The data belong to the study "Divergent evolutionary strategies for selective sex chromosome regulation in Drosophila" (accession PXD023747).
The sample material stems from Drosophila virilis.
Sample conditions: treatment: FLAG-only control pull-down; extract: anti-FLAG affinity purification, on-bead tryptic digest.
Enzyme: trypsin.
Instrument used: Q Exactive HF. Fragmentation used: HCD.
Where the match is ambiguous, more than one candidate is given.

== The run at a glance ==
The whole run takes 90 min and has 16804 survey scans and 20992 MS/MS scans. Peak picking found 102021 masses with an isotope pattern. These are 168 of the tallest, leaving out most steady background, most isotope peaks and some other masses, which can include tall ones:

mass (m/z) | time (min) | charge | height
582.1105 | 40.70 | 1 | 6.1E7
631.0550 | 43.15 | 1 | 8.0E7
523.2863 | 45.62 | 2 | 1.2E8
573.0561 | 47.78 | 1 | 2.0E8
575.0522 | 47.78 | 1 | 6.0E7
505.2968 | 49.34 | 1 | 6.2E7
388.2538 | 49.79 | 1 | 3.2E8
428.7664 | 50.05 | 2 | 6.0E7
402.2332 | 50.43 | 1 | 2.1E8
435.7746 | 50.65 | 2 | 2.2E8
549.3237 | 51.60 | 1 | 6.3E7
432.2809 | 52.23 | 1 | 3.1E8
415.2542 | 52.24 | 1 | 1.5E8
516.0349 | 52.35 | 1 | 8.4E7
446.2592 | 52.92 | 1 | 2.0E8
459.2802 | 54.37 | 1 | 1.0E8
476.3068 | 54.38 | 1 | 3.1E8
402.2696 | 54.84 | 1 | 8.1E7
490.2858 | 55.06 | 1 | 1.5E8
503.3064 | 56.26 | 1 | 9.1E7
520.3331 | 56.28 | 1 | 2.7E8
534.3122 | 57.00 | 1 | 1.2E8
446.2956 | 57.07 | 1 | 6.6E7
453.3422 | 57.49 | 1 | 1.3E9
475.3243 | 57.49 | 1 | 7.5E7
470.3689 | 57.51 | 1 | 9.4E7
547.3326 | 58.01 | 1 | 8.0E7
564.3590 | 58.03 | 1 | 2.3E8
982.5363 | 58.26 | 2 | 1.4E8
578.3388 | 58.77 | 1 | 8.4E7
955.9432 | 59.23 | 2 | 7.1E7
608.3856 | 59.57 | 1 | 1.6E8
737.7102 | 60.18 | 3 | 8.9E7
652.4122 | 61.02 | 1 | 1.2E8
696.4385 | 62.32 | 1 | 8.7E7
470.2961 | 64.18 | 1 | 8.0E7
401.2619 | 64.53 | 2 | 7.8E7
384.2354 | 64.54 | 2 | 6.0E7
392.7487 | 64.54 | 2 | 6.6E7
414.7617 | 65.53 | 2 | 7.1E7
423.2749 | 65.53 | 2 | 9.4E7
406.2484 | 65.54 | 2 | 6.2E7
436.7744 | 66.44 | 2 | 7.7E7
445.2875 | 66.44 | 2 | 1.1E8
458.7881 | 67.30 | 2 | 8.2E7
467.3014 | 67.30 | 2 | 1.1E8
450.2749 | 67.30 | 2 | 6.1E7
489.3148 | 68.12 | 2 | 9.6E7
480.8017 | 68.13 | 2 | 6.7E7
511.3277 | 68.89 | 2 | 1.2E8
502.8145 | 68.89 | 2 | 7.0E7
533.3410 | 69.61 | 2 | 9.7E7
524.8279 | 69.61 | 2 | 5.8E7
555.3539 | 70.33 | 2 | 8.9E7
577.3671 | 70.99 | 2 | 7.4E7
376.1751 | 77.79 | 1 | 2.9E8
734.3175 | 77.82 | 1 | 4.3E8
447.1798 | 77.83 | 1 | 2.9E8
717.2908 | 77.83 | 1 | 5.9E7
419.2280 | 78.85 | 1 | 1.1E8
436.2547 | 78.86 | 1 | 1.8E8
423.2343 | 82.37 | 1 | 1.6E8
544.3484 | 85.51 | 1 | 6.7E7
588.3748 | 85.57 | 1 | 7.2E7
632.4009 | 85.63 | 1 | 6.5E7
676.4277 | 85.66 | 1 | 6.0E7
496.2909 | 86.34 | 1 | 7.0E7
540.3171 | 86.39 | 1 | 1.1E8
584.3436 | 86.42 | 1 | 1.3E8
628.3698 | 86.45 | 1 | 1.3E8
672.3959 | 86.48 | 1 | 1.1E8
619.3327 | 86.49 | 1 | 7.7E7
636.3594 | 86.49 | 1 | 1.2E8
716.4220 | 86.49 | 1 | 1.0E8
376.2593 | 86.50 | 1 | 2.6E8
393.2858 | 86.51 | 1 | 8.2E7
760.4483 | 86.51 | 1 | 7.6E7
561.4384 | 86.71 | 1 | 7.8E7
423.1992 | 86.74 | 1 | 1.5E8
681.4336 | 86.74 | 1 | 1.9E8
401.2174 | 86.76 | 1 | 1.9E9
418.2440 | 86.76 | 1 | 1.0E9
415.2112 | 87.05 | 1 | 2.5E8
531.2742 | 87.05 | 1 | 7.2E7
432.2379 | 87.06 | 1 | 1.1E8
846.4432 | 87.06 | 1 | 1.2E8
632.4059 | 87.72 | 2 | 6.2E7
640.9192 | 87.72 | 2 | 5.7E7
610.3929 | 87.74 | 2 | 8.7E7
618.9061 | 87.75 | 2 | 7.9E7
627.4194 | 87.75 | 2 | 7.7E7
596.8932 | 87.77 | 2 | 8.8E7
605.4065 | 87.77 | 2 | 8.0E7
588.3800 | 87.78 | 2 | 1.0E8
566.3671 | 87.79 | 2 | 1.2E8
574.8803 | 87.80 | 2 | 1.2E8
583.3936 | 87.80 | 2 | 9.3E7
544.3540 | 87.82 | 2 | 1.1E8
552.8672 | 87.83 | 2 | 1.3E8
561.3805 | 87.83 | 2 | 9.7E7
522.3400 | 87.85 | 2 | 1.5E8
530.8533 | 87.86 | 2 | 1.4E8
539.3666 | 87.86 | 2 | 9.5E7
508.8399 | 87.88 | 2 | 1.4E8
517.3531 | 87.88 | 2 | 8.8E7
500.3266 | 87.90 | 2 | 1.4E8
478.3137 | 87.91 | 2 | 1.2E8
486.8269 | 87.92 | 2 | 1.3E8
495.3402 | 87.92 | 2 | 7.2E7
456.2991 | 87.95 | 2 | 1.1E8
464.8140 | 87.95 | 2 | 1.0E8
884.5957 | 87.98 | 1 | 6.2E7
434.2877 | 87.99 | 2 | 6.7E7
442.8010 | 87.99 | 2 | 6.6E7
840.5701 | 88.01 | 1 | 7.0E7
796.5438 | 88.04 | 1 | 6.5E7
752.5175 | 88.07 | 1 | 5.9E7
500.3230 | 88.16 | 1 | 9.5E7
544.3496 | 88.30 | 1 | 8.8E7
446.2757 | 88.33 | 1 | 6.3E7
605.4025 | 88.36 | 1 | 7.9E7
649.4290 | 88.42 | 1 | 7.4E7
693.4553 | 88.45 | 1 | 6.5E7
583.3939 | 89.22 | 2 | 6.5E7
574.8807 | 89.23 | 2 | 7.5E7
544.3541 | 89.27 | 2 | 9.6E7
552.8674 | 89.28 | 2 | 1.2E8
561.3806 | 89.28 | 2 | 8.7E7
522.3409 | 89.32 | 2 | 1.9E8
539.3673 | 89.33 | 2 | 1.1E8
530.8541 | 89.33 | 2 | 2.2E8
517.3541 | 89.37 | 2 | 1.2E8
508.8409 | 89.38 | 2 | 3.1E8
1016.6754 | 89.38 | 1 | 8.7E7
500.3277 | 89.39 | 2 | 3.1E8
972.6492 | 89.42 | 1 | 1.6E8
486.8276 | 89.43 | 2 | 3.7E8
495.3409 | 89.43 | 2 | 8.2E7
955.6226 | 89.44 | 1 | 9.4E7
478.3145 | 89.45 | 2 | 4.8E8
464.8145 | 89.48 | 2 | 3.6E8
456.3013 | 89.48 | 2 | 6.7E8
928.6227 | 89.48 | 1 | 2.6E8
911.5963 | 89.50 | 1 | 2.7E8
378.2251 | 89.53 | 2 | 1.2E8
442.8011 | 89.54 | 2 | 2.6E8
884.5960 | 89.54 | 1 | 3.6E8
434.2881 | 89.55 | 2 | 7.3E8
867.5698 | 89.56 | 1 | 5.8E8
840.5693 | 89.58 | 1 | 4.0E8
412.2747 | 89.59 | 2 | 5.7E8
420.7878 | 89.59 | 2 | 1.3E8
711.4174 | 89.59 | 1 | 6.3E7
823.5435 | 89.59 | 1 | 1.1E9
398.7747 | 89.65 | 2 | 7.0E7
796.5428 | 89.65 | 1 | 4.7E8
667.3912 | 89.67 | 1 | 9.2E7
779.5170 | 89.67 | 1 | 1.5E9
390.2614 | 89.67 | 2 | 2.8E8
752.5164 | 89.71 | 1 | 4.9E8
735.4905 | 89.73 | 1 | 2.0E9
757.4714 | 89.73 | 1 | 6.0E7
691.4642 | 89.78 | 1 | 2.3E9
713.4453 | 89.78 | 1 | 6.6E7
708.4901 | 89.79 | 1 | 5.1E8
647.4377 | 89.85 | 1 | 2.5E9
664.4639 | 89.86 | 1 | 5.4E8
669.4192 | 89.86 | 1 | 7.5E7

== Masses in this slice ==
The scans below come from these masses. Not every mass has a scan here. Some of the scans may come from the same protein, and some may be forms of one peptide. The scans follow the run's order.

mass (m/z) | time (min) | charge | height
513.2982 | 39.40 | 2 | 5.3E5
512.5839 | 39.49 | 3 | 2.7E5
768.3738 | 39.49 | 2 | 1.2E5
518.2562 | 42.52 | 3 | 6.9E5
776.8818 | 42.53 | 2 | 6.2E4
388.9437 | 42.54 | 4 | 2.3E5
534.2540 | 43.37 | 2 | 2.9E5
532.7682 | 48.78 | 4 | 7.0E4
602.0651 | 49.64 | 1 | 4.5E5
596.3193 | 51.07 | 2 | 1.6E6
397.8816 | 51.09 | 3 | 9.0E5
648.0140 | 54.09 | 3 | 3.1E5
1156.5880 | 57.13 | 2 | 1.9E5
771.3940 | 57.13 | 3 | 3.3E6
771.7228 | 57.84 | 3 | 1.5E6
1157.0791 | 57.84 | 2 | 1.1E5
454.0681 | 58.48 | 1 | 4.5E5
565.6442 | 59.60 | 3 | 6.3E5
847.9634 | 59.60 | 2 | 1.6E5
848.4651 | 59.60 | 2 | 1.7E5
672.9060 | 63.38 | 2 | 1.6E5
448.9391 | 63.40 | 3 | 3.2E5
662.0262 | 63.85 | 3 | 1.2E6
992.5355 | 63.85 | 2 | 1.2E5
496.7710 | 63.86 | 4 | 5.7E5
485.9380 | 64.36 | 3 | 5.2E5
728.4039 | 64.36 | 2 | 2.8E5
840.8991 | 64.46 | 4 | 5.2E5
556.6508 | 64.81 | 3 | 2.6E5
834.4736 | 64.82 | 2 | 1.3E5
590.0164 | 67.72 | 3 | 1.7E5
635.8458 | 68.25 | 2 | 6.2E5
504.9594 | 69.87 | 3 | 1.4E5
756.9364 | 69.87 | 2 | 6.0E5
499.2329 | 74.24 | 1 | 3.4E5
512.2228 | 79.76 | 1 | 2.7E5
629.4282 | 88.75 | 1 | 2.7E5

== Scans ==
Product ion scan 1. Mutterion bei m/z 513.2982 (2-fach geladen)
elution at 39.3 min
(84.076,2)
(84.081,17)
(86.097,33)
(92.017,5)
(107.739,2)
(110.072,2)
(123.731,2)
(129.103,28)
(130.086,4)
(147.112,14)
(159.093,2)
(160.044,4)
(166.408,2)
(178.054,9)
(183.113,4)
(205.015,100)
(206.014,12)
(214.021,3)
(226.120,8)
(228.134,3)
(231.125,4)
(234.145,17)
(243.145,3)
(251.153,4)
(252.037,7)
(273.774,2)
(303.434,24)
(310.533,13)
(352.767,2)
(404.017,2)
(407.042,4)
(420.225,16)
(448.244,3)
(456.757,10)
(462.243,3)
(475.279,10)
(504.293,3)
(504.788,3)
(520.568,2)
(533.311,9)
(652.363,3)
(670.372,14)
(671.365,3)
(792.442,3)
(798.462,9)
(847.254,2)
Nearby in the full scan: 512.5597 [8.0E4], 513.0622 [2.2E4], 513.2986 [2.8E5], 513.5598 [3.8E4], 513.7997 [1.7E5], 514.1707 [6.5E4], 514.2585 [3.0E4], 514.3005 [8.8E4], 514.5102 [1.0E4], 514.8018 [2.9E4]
Peptide candidates:
- LNKHIWSK [0.99]
Interpreted peaks: 84.081 = immonium K-NH3 | 86.097 = immonium L/I | 110.072 = immonium H | 129.103 = y1-H2O | 130.086 = y1-NH3 | 147.112 = y1 | 159.093 = immonium W | 228.134 = b2 | 234.145 = y2 | 420.225 = y3 | 448.244 = y7-NH3++ | 456.757 = y7++ | 475.279 = b4-H2O | 504.293 = precursor-H2O++ | 504.788 = precursor-NH3++ | 533.311 = y4 | 652.363 = y5-H2O | 670.372 = y5 | 792.442 = b6 | 798.462 = y6

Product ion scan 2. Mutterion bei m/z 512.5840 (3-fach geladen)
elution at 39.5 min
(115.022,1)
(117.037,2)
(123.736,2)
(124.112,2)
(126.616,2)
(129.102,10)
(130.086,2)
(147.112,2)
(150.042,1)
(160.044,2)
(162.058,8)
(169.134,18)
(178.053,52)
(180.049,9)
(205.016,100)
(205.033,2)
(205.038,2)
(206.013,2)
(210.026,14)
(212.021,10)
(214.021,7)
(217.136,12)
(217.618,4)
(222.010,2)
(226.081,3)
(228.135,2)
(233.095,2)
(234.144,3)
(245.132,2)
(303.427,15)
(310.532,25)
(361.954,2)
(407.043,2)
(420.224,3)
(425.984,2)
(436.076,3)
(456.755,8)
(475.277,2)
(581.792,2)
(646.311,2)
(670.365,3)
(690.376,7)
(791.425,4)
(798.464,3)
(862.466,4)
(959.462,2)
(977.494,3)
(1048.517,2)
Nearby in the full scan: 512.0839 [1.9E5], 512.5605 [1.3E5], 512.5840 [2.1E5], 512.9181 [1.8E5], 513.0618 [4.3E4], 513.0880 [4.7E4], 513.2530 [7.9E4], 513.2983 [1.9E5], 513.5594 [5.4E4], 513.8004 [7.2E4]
Peptide candidates:
- IMENADATSQEKAK [0.90]
Interpreted peaks: 129.102 = y1-H2O | 130.086 = y1-NH3 | 147.112 = y1 | 217.136 = a2 | 245.132 = b2 | 581.792 = y11++ | 646.311 = y12++ | 690.376 = y6 | 791.425 = y7 | 862.466 = y8 | 959.462 = y9-H2O | 977.494 = y9 | 1048.517 = y10

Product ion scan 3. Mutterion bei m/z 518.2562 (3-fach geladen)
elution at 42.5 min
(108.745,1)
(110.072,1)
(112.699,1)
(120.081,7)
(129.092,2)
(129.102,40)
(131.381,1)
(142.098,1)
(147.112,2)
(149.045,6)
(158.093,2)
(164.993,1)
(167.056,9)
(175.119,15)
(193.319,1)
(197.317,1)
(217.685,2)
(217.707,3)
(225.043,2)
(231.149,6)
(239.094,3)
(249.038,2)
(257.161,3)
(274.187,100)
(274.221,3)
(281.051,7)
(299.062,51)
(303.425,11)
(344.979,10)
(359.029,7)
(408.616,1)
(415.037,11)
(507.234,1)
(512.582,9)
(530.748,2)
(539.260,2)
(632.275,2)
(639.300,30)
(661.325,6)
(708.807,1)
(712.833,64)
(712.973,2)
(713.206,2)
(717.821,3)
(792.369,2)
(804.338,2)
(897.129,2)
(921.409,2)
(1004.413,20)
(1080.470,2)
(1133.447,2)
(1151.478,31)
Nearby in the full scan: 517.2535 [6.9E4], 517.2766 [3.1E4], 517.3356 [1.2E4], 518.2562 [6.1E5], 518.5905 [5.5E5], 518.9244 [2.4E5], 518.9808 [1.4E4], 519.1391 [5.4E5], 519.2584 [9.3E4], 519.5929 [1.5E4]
Peptide candidates:
- KFAEREMGTNDVR [0.99]
Interpreted peaks: 120.081 = immonium F | 158.093 = y1-NH3 | 175.119 = y1 | 257.161 = y2-NH3 | 274.187 = y2 | 512.582 = precursor-NH3+++ | 530.748 = y9-NH3++ | 539.260 = y9++ | 639.300 = y11++ | 661.325 = y6 | 712.833 = y12++ | 792.369 = y7 | 921.409 = y8

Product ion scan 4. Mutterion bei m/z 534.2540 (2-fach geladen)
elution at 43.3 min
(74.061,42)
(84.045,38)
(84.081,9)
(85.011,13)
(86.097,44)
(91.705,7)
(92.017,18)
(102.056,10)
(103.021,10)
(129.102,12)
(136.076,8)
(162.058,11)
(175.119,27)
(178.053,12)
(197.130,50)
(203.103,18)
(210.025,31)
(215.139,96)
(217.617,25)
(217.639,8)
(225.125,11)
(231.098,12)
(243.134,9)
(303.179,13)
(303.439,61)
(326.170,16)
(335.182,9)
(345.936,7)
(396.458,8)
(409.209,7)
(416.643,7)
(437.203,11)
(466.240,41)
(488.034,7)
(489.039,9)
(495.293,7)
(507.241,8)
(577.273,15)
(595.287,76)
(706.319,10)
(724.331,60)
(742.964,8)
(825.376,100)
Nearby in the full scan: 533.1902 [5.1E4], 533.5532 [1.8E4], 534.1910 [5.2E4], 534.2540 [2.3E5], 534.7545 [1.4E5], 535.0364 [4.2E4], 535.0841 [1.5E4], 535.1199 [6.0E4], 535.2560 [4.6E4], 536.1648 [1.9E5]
Peptide candidates:
- ELTEEYQR [0.99]
Interpreted peaks: 74.061 = immonium T | 84.045 = immonium E-H2O | 86.097 = immonium L/I | 102.056 = a1 | 136.076 = immonium Y | 175.119 = y1 | 203.103 = internal-TE-CO | 215.139 = a2 | 225.125 = b2-H2O | 231.098 = internal-TE | 243.134 = b2 | 303.179 = y2 | 326.170 = b3-H2O | 466.240 = y3 | 577.273 = y4-H2O | 595.287 = y4 | 706.319 = y5-H2O | 724.331 = y5 | 825.376 = y6

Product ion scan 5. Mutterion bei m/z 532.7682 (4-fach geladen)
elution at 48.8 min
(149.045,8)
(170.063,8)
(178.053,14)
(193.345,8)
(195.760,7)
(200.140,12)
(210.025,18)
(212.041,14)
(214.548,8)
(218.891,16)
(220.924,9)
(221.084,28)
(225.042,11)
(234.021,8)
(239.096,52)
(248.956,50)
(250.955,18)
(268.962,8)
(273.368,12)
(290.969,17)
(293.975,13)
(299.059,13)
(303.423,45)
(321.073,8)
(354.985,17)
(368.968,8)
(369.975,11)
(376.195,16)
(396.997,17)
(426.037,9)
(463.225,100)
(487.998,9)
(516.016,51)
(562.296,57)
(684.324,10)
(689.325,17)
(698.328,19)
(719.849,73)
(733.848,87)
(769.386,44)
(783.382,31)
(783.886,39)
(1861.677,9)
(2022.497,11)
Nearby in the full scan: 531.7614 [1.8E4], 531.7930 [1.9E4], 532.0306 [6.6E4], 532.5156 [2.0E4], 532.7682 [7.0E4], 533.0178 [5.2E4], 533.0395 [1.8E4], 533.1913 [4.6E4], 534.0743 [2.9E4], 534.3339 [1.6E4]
Peptide candidates: unknown

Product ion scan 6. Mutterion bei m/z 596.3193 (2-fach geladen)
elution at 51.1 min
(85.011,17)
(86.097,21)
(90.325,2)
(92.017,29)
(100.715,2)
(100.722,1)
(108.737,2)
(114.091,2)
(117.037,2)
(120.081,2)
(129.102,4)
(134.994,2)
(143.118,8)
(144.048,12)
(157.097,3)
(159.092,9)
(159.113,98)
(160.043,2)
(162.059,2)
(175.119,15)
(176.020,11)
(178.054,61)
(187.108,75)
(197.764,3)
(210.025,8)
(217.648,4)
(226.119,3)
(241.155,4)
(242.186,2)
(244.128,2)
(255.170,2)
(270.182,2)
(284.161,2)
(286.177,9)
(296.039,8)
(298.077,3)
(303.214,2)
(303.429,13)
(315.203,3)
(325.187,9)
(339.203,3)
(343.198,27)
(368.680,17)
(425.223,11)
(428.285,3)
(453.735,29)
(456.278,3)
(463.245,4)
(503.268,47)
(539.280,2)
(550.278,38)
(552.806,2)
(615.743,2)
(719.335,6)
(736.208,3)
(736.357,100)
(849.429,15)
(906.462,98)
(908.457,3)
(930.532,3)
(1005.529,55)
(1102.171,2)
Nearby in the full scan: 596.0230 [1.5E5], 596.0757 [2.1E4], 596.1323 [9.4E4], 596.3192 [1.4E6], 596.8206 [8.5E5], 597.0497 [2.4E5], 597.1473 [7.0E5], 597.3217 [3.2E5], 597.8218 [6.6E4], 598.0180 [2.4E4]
Peptide candidates:
- SVVGIWSC[Carbamidomethyl]KR [0.99]
Interpreted peaks: 86.097 = immonium L/I | 129.102 = internal-VG-CO | 157.097 = internal-VG | 159.092 = immonium W | 159.113 = a2 | 175.119 = y1 | 187.108 = b2 | 270.182 = internal-VGI | 286.177 = b3 | 303.214 = y2 | 315.203 = a4 | 325.187 = b4-H2O | 343.198 = b4 | 368.680 = y5++ | 425.223 = y6++ | 428.285 = a5 | 453.735 = y7++ | 456.278 = b5 | 463.245 = y3 | 503.268 = y8++ | 550.278 = y4 | 552.806 = y9++ | 719.335 = y5-NH3 | 736.357 = y5 | 906.462 = y7 | 1005.529 = y8

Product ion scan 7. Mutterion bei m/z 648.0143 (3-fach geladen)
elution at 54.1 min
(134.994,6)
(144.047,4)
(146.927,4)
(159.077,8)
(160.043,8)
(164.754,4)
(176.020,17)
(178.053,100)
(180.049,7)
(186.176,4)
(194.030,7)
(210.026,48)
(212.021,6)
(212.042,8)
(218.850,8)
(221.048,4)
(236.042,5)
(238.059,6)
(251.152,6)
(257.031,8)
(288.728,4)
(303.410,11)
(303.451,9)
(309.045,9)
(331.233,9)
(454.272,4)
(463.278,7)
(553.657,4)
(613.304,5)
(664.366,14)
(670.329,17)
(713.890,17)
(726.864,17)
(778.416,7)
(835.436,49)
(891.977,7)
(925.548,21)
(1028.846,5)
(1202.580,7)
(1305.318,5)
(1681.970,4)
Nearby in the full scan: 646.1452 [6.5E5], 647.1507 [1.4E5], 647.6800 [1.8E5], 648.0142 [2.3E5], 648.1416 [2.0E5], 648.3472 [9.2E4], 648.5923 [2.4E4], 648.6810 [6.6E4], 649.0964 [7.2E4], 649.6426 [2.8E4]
Peptide candidates:
- SAINEVVTREC[Carbamidomethyl]TIHLAK with an M+1 precursor [0.90]
Interpreted peaks: 159.077 = b2 | 331.233 = y3 | 664.366 = y11++ | 713.890 = y12++ | 778.416 = y13++ | 835.436 = y14++ | 891.977 = y15++

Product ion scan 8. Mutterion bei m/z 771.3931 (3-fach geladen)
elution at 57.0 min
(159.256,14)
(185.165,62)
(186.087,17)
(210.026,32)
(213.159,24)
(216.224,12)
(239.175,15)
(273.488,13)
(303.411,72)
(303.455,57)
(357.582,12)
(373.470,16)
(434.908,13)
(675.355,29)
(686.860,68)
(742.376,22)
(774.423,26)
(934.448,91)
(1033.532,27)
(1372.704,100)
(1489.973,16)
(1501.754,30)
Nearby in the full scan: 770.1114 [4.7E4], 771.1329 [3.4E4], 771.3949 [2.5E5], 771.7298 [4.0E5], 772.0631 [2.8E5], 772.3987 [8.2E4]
Peptide candidates:
- VLNANADIEPELVC[Carbamidomethyl]VNSNGKR [0.90]
Interpreted peaks: 185.165 = a2 | 186.087 = internal-NA | 213.159 = b2 | 675.355 = y6 | 686.860 = y12++ | 742.376 = y13-H2O++ | 774.423 = y7 | 934.448 = y8 | 1033.532 = y9 | 1372.704 = y12 | 1501.754 = y13

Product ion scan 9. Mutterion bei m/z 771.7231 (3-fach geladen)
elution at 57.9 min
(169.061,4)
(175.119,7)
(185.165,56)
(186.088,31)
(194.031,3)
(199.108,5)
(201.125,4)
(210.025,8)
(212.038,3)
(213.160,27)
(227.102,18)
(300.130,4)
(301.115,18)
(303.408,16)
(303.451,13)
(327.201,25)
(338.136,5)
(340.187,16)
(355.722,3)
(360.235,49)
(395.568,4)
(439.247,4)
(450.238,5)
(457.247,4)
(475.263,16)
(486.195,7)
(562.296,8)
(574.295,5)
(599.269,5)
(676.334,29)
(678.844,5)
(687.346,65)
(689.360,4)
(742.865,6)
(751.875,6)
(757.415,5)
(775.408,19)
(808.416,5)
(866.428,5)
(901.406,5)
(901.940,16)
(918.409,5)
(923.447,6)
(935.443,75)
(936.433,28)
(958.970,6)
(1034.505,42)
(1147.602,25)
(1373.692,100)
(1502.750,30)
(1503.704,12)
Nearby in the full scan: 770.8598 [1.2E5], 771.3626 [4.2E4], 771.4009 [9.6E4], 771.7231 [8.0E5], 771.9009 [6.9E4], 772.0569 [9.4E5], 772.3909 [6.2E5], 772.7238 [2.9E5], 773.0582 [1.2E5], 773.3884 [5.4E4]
Relative to scan 8, the neutral mass is about 0.99 Da heavier. Recurring here: scan 8's b2. Shifted by that mass: that scan's y6 to 676.334, y7 to 775.408, y8 to 935.443, y9 to 1034.505, y12 to 1373.692.
Peptide candidates:
- VLNANADIEPELVC[Carbamidomethyl]VNSN[Deamidated]GKR [0.99]
Interpreted peaks: 175.119 = y1 | 185.165 = a2 | 186.088 = internal-NA | 199.108 = internal-EP-CO | 213.160 = b2 | 227.102 = internal-EP | 300.130 = internal-NAN | 301.115 = internal-NAD | 327.201 = b3 | 340.187 = internal-IEP | 360.235 = y3 | 475.263 = y4 | 562.296 = y5 | 574.295 = y10++ | 676.334 = y6 | 678.844 = y12-NH3++ | 687.346 = y12++ | 742.865 = y13-H2O++ | 751.875 = y13++ | 775.408 = y7 | 808.416 = y14++ | 918.409 = y8-NH3 | 923.447 = b9-NH3 | 935.443 = y8 | 1034.505 = y9 | 1147.602 = y10 | 1373.692 = y12 | 1502.750 = y13

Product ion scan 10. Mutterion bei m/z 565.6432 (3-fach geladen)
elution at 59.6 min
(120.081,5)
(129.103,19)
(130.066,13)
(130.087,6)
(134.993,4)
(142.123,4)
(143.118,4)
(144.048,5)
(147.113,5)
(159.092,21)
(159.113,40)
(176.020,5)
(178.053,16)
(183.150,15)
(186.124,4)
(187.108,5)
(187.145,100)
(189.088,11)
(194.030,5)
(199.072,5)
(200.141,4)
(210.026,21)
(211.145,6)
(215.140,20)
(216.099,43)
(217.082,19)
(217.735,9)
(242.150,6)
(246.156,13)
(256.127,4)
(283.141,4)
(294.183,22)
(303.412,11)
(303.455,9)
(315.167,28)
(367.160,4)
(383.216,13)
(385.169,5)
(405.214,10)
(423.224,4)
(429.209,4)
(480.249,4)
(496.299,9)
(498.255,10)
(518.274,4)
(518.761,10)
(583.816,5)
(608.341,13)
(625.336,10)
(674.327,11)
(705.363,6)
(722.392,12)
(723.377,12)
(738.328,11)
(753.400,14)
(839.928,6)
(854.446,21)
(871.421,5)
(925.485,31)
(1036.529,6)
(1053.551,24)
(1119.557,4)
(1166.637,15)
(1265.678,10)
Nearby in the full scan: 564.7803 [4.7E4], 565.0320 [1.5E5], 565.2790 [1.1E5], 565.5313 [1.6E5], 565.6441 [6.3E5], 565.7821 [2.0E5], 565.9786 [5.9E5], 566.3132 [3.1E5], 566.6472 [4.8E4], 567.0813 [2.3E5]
Peptide candidates:
- TLSQVLQATQELHAR [0.99]
Interpreted peaks: 187.145 = a2 | 215.140 = b2 | 246.156 = y2 | 315.167 = internal-SQV | 383.216 = y3 | 429.209 = internal-QATQ | 496.299 = y4 | 518.274 = y9-H2O++ | 518.761 = y9-NH3++ | 583.816 = y10++ | 625.336 = y5 | 753.400 = y6 | 854.446 = y7 | 925.485 = y8 | 1036.529 = y9-NH3 | 1053.551 = y9 | 1166.637 = y10 | 1265.678 = y11

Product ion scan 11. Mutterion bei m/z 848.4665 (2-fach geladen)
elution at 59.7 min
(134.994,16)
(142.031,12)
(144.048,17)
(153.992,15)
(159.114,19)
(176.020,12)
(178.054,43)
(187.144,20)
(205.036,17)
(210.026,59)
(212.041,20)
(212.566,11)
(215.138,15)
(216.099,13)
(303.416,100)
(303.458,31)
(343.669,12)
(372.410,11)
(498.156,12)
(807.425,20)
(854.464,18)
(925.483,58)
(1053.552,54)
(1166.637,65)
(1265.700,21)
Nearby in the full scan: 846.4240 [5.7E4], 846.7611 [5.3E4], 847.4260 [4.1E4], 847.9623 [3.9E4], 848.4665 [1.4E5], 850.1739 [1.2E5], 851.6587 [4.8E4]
Peptide candidates:
- TLSQVLQATQELHAR with an M+1 precursor [0.90]
Interpreted peaks: 187.144 = a2 | 215.138 = b2 | 854.464 = y7 | 925.483 = y8 | 1053.552 = y9 | 1166.637 = y10 | 1265.700 = y11

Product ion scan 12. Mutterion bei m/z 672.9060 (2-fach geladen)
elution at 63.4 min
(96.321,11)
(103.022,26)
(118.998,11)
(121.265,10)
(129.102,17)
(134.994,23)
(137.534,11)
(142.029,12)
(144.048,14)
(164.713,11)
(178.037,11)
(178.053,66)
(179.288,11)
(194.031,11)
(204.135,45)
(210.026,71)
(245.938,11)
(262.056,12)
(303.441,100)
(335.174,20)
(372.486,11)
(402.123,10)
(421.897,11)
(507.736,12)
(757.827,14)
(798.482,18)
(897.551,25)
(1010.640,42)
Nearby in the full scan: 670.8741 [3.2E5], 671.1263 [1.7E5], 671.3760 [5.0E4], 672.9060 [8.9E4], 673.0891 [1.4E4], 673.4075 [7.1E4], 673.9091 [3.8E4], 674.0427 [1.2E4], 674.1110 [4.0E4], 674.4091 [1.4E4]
Peptide candidates:
- TSLRGLAVVLMGK [0.90]
Interpreted peaks: 129.102 = y1-H2O | 204.135 = y2 | 335.174 = y3 | 798.482 = b8 | 897.551 = b9 | 1010.640 = b10

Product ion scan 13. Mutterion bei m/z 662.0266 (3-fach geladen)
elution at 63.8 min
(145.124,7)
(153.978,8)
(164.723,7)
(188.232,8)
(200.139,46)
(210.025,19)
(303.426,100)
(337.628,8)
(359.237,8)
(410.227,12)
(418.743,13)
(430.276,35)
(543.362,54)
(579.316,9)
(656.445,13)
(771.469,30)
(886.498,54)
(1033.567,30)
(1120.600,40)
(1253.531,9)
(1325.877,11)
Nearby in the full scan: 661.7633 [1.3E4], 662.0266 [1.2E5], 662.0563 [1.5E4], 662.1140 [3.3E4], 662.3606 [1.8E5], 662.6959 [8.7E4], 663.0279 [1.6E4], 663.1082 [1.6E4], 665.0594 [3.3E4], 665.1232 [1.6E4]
Peptide candidates:
- NIKHSGNISFDDILAIAR [0.90]
Interpreted peaks: 200.139 = a2 | 359.237 = y3 | 430.276 = y4 | 543.362 = y5 | 656.445 = y6 | 771.469 = y7 | 886.498 = y8 | 1033.567 = y9 | 1120.600 = y10

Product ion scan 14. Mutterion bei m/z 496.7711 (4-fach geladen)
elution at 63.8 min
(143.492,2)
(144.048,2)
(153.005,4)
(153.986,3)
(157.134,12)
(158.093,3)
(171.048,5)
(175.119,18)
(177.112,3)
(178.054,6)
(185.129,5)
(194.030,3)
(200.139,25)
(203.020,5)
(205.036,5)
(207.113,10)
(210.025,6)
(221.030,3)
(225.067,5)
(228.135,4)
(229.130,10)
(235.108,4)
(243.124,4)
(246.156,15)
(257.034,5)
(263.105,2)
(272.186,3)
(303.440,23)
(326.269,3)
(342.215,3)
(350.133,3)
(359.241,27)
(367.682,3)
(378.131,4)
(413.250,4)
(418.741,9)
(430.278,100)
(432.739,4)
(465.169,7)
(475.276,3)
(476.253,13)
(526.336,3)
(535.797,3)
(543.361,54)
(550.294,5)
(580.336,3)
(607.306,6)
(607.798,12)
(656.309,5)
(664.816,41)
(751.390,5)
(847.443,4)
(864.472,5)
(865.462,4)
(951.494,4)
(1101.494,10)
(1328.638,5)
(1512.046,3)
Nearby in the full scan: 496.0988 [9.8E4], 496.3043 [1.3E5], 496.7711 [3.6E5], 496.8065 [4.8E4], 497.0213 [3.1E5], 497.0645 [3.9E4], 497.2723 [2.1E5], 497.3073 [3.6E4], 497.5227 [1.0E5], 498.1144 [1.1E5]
Same neutral mass as scan 13, in a different charge state and at about the same time. Shared peaks include that scan's y3, y4 and y5.
Peptide candidates:
- NIKHSGNISFDDILAIAR [0.99]
Interpreted peaks: 157.134 = internal-LA-CO | 158.093 = y1-NH3 | 175.119 = y1 | 185.129 = internal-LA | 200.139 = a2 | 207.113 = internal-SF-CO | 228.135 = b2 | 229.130 = y2-NH3 | 235.108 = internal-SF | 246.156 = y2 | 263.105 = internal-FD | 272.186 = y5++ | 342.215 = y3-NH3 | 350.133 = internal-SFD | 359.241 = y3 | 367.682 = b7-NH3++ | 378.131 = internal-FDD | 413.250 = y4-NH3 | 430.278 = y4 | 432.739 = b8++ | 475.276 = b4-H2O | 476.253 = b9++ | 526.336 = y5-NH3 | 543.361 = y5 | 607.306 = b11++ | 656.309 = b12-NH3++ | 664.816 = b12++ | 751.390 = b7 | 847.443 = b8-NH3 | 864.472 = b8 | 951.494 = b9 | 1328.638 = b12

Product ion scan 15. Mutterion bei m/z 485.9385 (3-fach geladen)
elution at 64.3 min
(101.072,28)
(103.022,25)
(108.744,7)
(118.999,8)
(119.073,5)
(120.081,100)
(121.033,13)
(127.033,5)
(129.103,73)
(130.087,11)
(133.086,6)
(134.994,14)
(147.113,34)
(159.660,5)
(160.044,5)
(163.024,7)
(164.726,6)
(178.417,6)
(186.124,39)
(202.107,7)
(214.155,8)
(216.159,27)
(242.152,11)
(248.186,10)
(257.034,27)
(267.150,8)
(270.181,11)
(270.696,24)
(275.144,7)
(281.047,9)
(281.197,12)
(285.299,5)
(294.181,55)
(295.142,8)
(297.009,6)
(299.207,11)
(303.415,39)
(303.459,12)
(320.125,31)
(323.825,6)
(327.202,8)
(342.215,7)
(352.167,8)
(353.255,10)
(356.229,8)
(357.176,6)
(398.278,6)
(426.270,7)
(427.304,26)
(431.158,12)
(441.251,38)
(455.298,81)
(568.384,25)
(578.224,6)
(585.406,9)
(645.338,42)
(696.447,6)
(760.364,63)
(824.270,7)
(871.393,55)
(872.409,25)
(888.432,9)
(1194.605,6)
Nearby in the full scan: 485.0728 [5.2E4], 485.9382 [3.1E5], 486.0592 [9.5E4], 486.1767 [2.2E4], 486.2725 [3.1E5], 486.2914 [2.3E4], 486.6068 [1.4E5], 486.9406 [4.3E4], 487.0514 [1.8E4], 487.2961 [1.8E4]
Peptide candidates:
- GKLGVLQDGFFFK [0.99]
Interpreted peaks: 101.072 = immonium Q | 120.081 = immonium F | 129.103 = y1-H2O | 130.087 = y1-NH3 | 147.113 = y1 | 186.124 = b2 | 214.155 = internal-LQ-CO | 242.152 = internal-LQ | 267.150 = internal-FF-CO | 270.181 = internal-LGV | 281.197 = b3-H2O | 294.181 = y2 | 295.142 = internal-FF | 299.207 = b3 | 320.125 = internal-DGF | 352.167 = internal-GFF | 356.229 = b4 | 357.176 = internal-LQD | 398.278 = internal-KLGV | 427.304 = a5 | 441.251 = y3 | 455.298 = b5 | 568.384 = b6 | 645.338 = y5 | 696.447 = b7 | 760.364 = y6 | 871.393 = y7-NH3 | 888.432 = y7

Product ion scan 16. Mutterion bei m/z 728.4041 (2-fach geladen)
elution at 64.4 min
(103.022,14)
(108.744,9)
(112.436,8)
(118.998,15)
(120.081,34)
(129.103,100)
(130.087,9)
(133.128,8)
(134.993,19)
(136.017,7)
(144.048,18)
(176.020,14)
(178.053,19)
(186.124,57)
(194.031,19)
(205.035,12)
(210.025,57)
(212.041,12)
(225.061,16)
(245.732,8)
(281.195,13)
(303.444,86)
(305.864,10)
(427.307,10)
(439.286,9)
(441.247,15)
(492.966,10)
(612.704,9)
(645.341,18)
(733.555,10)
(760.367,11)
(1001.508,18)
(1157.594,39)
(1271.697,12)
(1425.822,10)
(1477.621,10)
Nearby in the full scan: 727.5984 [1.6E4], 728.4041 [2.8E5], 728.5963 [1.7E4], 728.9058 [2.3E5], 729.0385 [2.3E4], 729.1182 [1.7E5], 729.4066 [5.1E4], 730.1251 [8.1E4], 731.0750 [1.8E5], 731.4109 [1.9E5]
The same neutral mass as scan 15, in a different charge state and at about the same time. Shared peaks include that scan's b2, y3, y5 and y6.
Peptide candidates:
- GKLGVLQDGFFFK [0.99]
Interpreted peaks: 120.081 = immonium F | 129.103 = y1-H2O | 130.087 = y1-NH3 | 186.124 = b2 | 281.195 = b3-H2O | 441.247 = y3 | 645.341 = y5 | 760.367 = y6 | 1001.508 = y8 | 1157.594 = y10

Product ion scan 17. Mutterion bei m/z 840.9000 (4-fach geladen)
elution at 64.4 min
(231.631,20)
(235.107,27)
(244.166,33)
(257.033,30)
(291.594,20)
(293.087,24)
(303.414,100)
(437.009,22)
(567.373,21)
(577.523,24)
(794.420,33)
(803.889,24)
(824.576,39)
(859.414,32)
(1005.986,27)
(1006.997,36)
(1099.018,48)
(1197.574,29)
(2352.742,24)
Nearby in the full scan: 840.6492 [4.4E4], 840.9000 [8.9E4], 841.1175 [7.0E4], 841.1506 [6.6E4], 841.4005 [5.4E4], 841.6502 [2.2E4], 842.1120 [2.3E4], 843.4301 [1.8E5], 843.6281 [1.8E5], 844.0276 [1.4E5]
Peptide candidates:
- YAFNDENLPVWFEQDEAEHMTKPQPVPK with an M+1 precursor [0.55]
Interpreted peaks: 235.107 = b2 | 244.166 = y2 | 803.889 = y14++ | 859.414 = y15-NH3++ | 1005.986 = y17++ | 1099.018 = y18++

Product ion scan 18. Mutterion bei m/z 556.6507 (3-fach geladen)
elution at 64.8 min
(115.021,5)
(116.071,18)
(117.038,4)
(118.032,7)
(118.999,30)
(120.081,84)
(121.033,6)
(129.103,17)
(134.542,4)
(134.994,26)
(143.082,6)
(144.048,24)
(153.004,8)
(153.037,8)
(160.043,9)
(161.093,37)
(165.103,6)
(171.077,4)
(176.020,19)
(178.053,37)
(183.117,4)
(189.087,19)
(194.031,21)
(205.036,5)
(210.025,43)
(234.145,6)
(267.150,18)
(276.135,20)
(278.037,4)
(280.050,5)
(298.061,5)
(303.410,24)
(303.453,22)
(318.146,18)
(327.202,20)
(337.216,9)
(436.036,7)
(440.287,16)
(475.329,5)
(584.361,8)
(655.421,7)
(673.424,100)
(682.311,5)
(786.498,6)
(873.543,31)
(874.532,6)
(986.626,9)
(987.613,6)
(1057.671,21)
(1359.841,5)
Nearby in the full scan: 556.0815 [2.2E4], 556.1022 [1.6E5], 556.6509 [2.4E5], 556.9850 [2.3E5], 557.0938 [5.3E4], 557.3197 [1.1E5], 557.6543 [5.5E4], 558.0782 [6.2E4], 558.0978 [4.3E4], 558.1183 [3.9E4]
Peptide candidates:
- TSFFQALSIPTKISK [0.99]
Interpreted peaks: 120.081 = immonium F | 129.103 = y1-H2O | 161.093 = a2 | 171.077 = b2-H2O | 189.087 = b2 | 234.145 = y2 | 276.135 = internal-FQ | 318.146 = b3-H2O | 327.202 = internal-PTK | 337.216 = y6++ | 440.287 = internal-IPTK | 475.329 = y4 | 584.361 = y11-H2O++ | 655.421 = y6-H2O | 673.424 = y6 | 682.311 = b6 | 873.543 = y8 | 986.626 = y9 | 1057.671 = y10

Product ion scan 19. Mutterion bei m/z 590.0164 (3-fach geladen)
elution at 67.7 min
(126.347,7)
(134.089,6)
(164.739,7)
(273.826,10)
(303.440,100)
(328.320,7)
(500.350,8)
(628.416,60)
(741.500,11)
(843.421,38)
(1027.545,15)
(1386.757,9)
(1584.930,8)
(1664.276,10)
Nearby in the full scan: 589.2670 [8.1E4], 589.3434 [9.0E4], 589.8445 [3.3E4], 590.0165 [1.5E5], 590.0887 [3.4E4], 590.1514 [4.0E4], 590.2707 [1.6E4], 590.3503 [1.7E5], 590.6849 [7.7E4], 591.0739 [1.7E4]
Peptide candidates:
- VRLSEEELALGALLVR [0.90]
Interpreted peaks: 628.416 = y6 | 741.500 = y7 | 843.421 = b7 | 1027.545 = b9

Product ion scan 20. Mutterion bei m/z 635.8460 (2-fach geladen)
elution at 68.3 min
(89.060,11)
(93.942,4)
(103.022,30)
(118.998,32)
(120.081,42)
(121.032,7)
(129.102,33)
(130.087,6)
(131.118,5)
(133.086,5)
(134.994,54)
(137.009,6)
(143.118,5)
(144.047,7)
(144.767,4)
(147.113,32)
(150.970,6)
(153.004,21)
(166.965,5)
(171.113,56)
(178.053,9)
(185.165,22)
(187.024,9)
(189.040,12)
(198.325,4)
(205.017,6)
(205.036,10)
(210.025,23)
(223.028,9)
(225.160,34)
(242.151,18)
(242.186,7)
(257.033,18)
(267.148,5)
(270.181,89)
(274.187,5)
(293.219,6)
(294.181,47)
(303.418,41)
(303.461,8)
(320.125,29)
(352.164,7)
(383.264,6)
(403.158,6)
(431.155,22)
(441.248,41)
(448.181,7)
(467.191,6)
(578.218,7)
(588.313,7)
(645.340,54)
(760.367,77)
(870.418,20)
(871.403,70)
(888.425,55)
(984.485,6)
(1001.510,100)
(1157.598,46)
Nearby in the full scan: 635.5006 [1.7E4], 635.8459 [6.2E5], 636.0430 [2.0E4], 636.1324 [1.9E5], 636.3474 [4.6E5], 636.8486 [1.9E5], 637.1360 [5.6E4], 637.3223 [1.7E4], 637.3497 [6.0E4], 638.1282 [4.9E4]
Against scan 16, this peptide measures about 185.12 Da lighter. Shared peaks include that scan's y3, y5, y6, y8 and y10.
Peptide candidates:
- LGVLQDGFFFK [0.99]
Interpreted peaks: 120.081 = immonium F | 129.102 = y1-H2O | 130.087 = y1-NH3 | 143.118 = a2 | 147.113 = y1 | 171.113 = b2 | 242.151 = internal-LQ | 242.186 = a3 | 270.181 = b3 | 294.181 = y2 | 320.125 = internal-DGF | 352.164 = internal-GFF | 383.264 = b4 | 441.248 = y3 | 448.181 = internal-QDGF | 467.191 = internal-DGFF | 588.313 = y4 | 645.340 = y5 | 760.367 = y6 | 870.418 = y7-H2O | 871.403 = y7-NH3 | 888.425 = y7 | 984.485 = y8-NH3 | 1001.510 = y8 | 1157.598 = y10

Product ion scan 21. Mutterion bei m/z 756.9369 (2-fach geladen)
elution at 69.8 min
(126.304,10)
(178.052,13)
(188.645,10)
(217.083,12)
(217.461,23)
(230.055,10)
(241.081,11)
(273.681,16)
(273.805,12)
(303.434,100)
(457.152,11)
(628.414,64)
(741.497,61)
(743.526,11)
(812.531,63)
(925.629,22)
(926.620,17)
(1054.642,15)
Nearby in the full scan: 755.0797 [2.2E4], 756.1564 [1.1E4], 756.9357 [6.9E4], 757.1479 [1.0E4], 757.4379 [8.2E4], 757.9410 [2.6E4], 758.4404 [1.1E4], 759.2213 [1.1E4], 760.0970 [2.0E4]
Peptide candidates:
- LSEEELALGALLVR [0.90]
Interpreted peaks: 217.083 = internal-SE | 628.414 = y6 | 741.497 = y7 | 812.531 = y8 | 925.629 = y9

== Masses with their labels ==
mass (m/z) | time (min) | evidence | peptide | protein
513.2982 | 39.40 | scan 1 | LNKHIWSK | Dvir\RpL31
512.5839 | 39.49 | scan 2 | IMENADATSQEKAK | Putative rRNA methyltransferase (B4MA57)
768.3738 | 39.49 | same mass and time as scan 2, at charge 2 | IMENADATSQEKAK | Putative rRNA methyltransferase (B4MA57)
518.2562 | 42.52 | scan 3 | KFAEREMGTNDVR | Dvir\RpL31
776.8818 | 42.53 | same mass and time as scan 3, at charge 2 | KFAEREMGTNDVR | Dvir\RpL31
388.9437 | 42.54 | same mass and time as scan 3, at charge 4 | KFAEREMGTNDVR | Dvir\RpL31
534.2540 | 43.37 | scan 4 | ELTEEYQR | Putative rRNA methyltransferase (B4MA57)
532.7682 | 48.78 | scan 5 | no label | -
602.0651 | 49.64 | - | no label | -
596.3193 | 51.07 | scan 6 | SVVGIWSC[Carbamidomethyl]KR | 60S ribosomal protein L37a (B4LUF1)
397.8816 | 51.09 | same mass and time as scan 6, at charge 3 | SVVGIWSC[Carbamidomethyl]KR | 60S ribosomal protein L37a (B4LUF1)
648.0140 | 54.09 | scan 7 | SAINEVVTREC[Carbamidomethyl]TIHLAK with an M+1 precursor | Dvir\RpL31
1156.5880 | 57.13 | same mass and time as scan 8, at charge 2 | VLNANADIEPELVC[Carbamidomethyl]VNSNGKR | Exosome complex component RRP40 (B4LVK2)
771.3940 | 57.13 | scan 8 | VLNANADIEPELVC[Carbamidomethyl]VNSNGKR | Exosome complex component RRP40 (B4LVK2)
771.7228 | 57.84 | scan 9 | VLNANADIEPELVC[Carbamidomethyl]VNSN[Deamidated]GKR | Exosome complex component RRP40 (B4LVK2)
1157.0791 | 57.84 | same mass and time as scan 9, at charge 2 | VLNANADIEPELVC[Carbamidomethyl]VNSN[Deamidated]GKR | Exosome complex component RRP40 (B4LVK2)
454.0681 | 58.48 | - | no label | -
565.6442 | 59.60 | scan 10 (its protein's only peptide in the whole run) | TLSQVLQATQELHAR | Nuclear pore protein (B4M326) (rests on one peptide)
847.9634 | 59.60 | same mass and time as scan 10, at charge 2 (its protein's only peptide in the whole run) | TLSQVLQATQELHAR | Nuclear pore protein (B4M326) (rests on one peptide)
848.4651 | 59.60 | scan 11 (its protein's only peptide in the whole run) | TLSQVLQATQELHAR with an M+1 precursor | Nuclear pore protein (B4M326) (rests on one peptide)
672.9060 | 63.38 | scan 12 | TSLRGLAVVLMGK | 60S acidic ribosomal protein P0 (B4LE06)
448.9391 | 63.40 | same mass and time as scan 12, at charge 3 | TSLRGLAVVLMGK | 60S acidic ribosomal protein P0 (B4LE06)
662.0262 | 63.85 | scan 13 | NIKHSGNISFDDILAIAR | Large ribosomal subunit protein uL11 (B4LP07)
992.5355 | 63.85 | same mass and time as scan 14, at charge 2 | NIKHSGNISFDDILAIAR | Large ribosomal subunit protein uL11 (B4LP07)
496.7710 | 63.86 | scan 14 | NIKHSGNISFDDILAIAR | Large ribosomal subunit protein uL11 (B4LP07)
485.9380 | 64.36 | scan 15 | GKLGVLQDGFFFK | Exosome complex component RRP40 (B4LVK2)
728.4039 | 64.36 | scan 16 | GKLGVLQDGFFFK | Exosome complex component RRP40 (B4LVK2)
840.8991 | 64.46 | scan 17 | YAFNDENLPVWFEQDEAEHMTKPQPVPK with an M+1 precursor (uncertain) | Putative rRNA methyltransferase (B4MA57), if the peptide is right
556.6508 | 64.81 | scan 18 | TSFFQALSIPTKISK | 60S acidic ribosomal protein P0 (B4LE06)
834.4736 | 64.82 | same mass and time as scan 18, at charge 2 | TSFFQALSIPTKISK | 60S acidic ribosomal protein P0 (B4LE06)
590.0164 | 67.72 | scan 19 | VRLSEEELALGALLVR | Putative rRNA methyltransferase (B4MA57)
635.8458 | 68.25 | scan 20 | LGVLQDGFFFK | Exosome complex component RRP40 (B4LVK2)
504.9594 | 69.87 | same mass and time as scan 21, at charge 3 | LSEEELALGALLVR | Putative rRNA methyltransferase (B4MA57)
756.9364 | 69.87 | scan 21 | LSEEELALGALLVR | Putative rRNA methyltransferase (B4MA57)
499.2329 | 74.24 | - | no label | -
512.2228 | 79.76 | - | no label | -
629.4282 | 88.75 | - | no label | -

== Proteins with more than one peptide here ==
- Scans 1, 3 and 7: 3 peptides of Large ribosomal subunit protein eL31 (Dvir\RpL31, B4LJ22). These scans cover residues 12-28, 48-60 and 65-72 of its 124 residues.
- Scans 2, 4, 19 and 21: 4 peptides of Putative rRNA methyltransferase (Dvir\GJ15847, B4MA57). These scans cover residues 636-651, 695-702 and 740-753 of its 831 residues. Scan 17 may belong here too.
- Scans 8, 9, 15, 16 and 20: 3 peptides of Exosome complex component RRP40 (Dvir\GJ22758, B4LVK2). These scans cover residues 122-155 of its 232 residues.
- Scans 12 and 18: 2 peptides of 60S acidic ribosomal protein P0 (Dvir\GJ13582, B4LE06). These scans cover residues 45-57 and 135-149 of its 317 residues.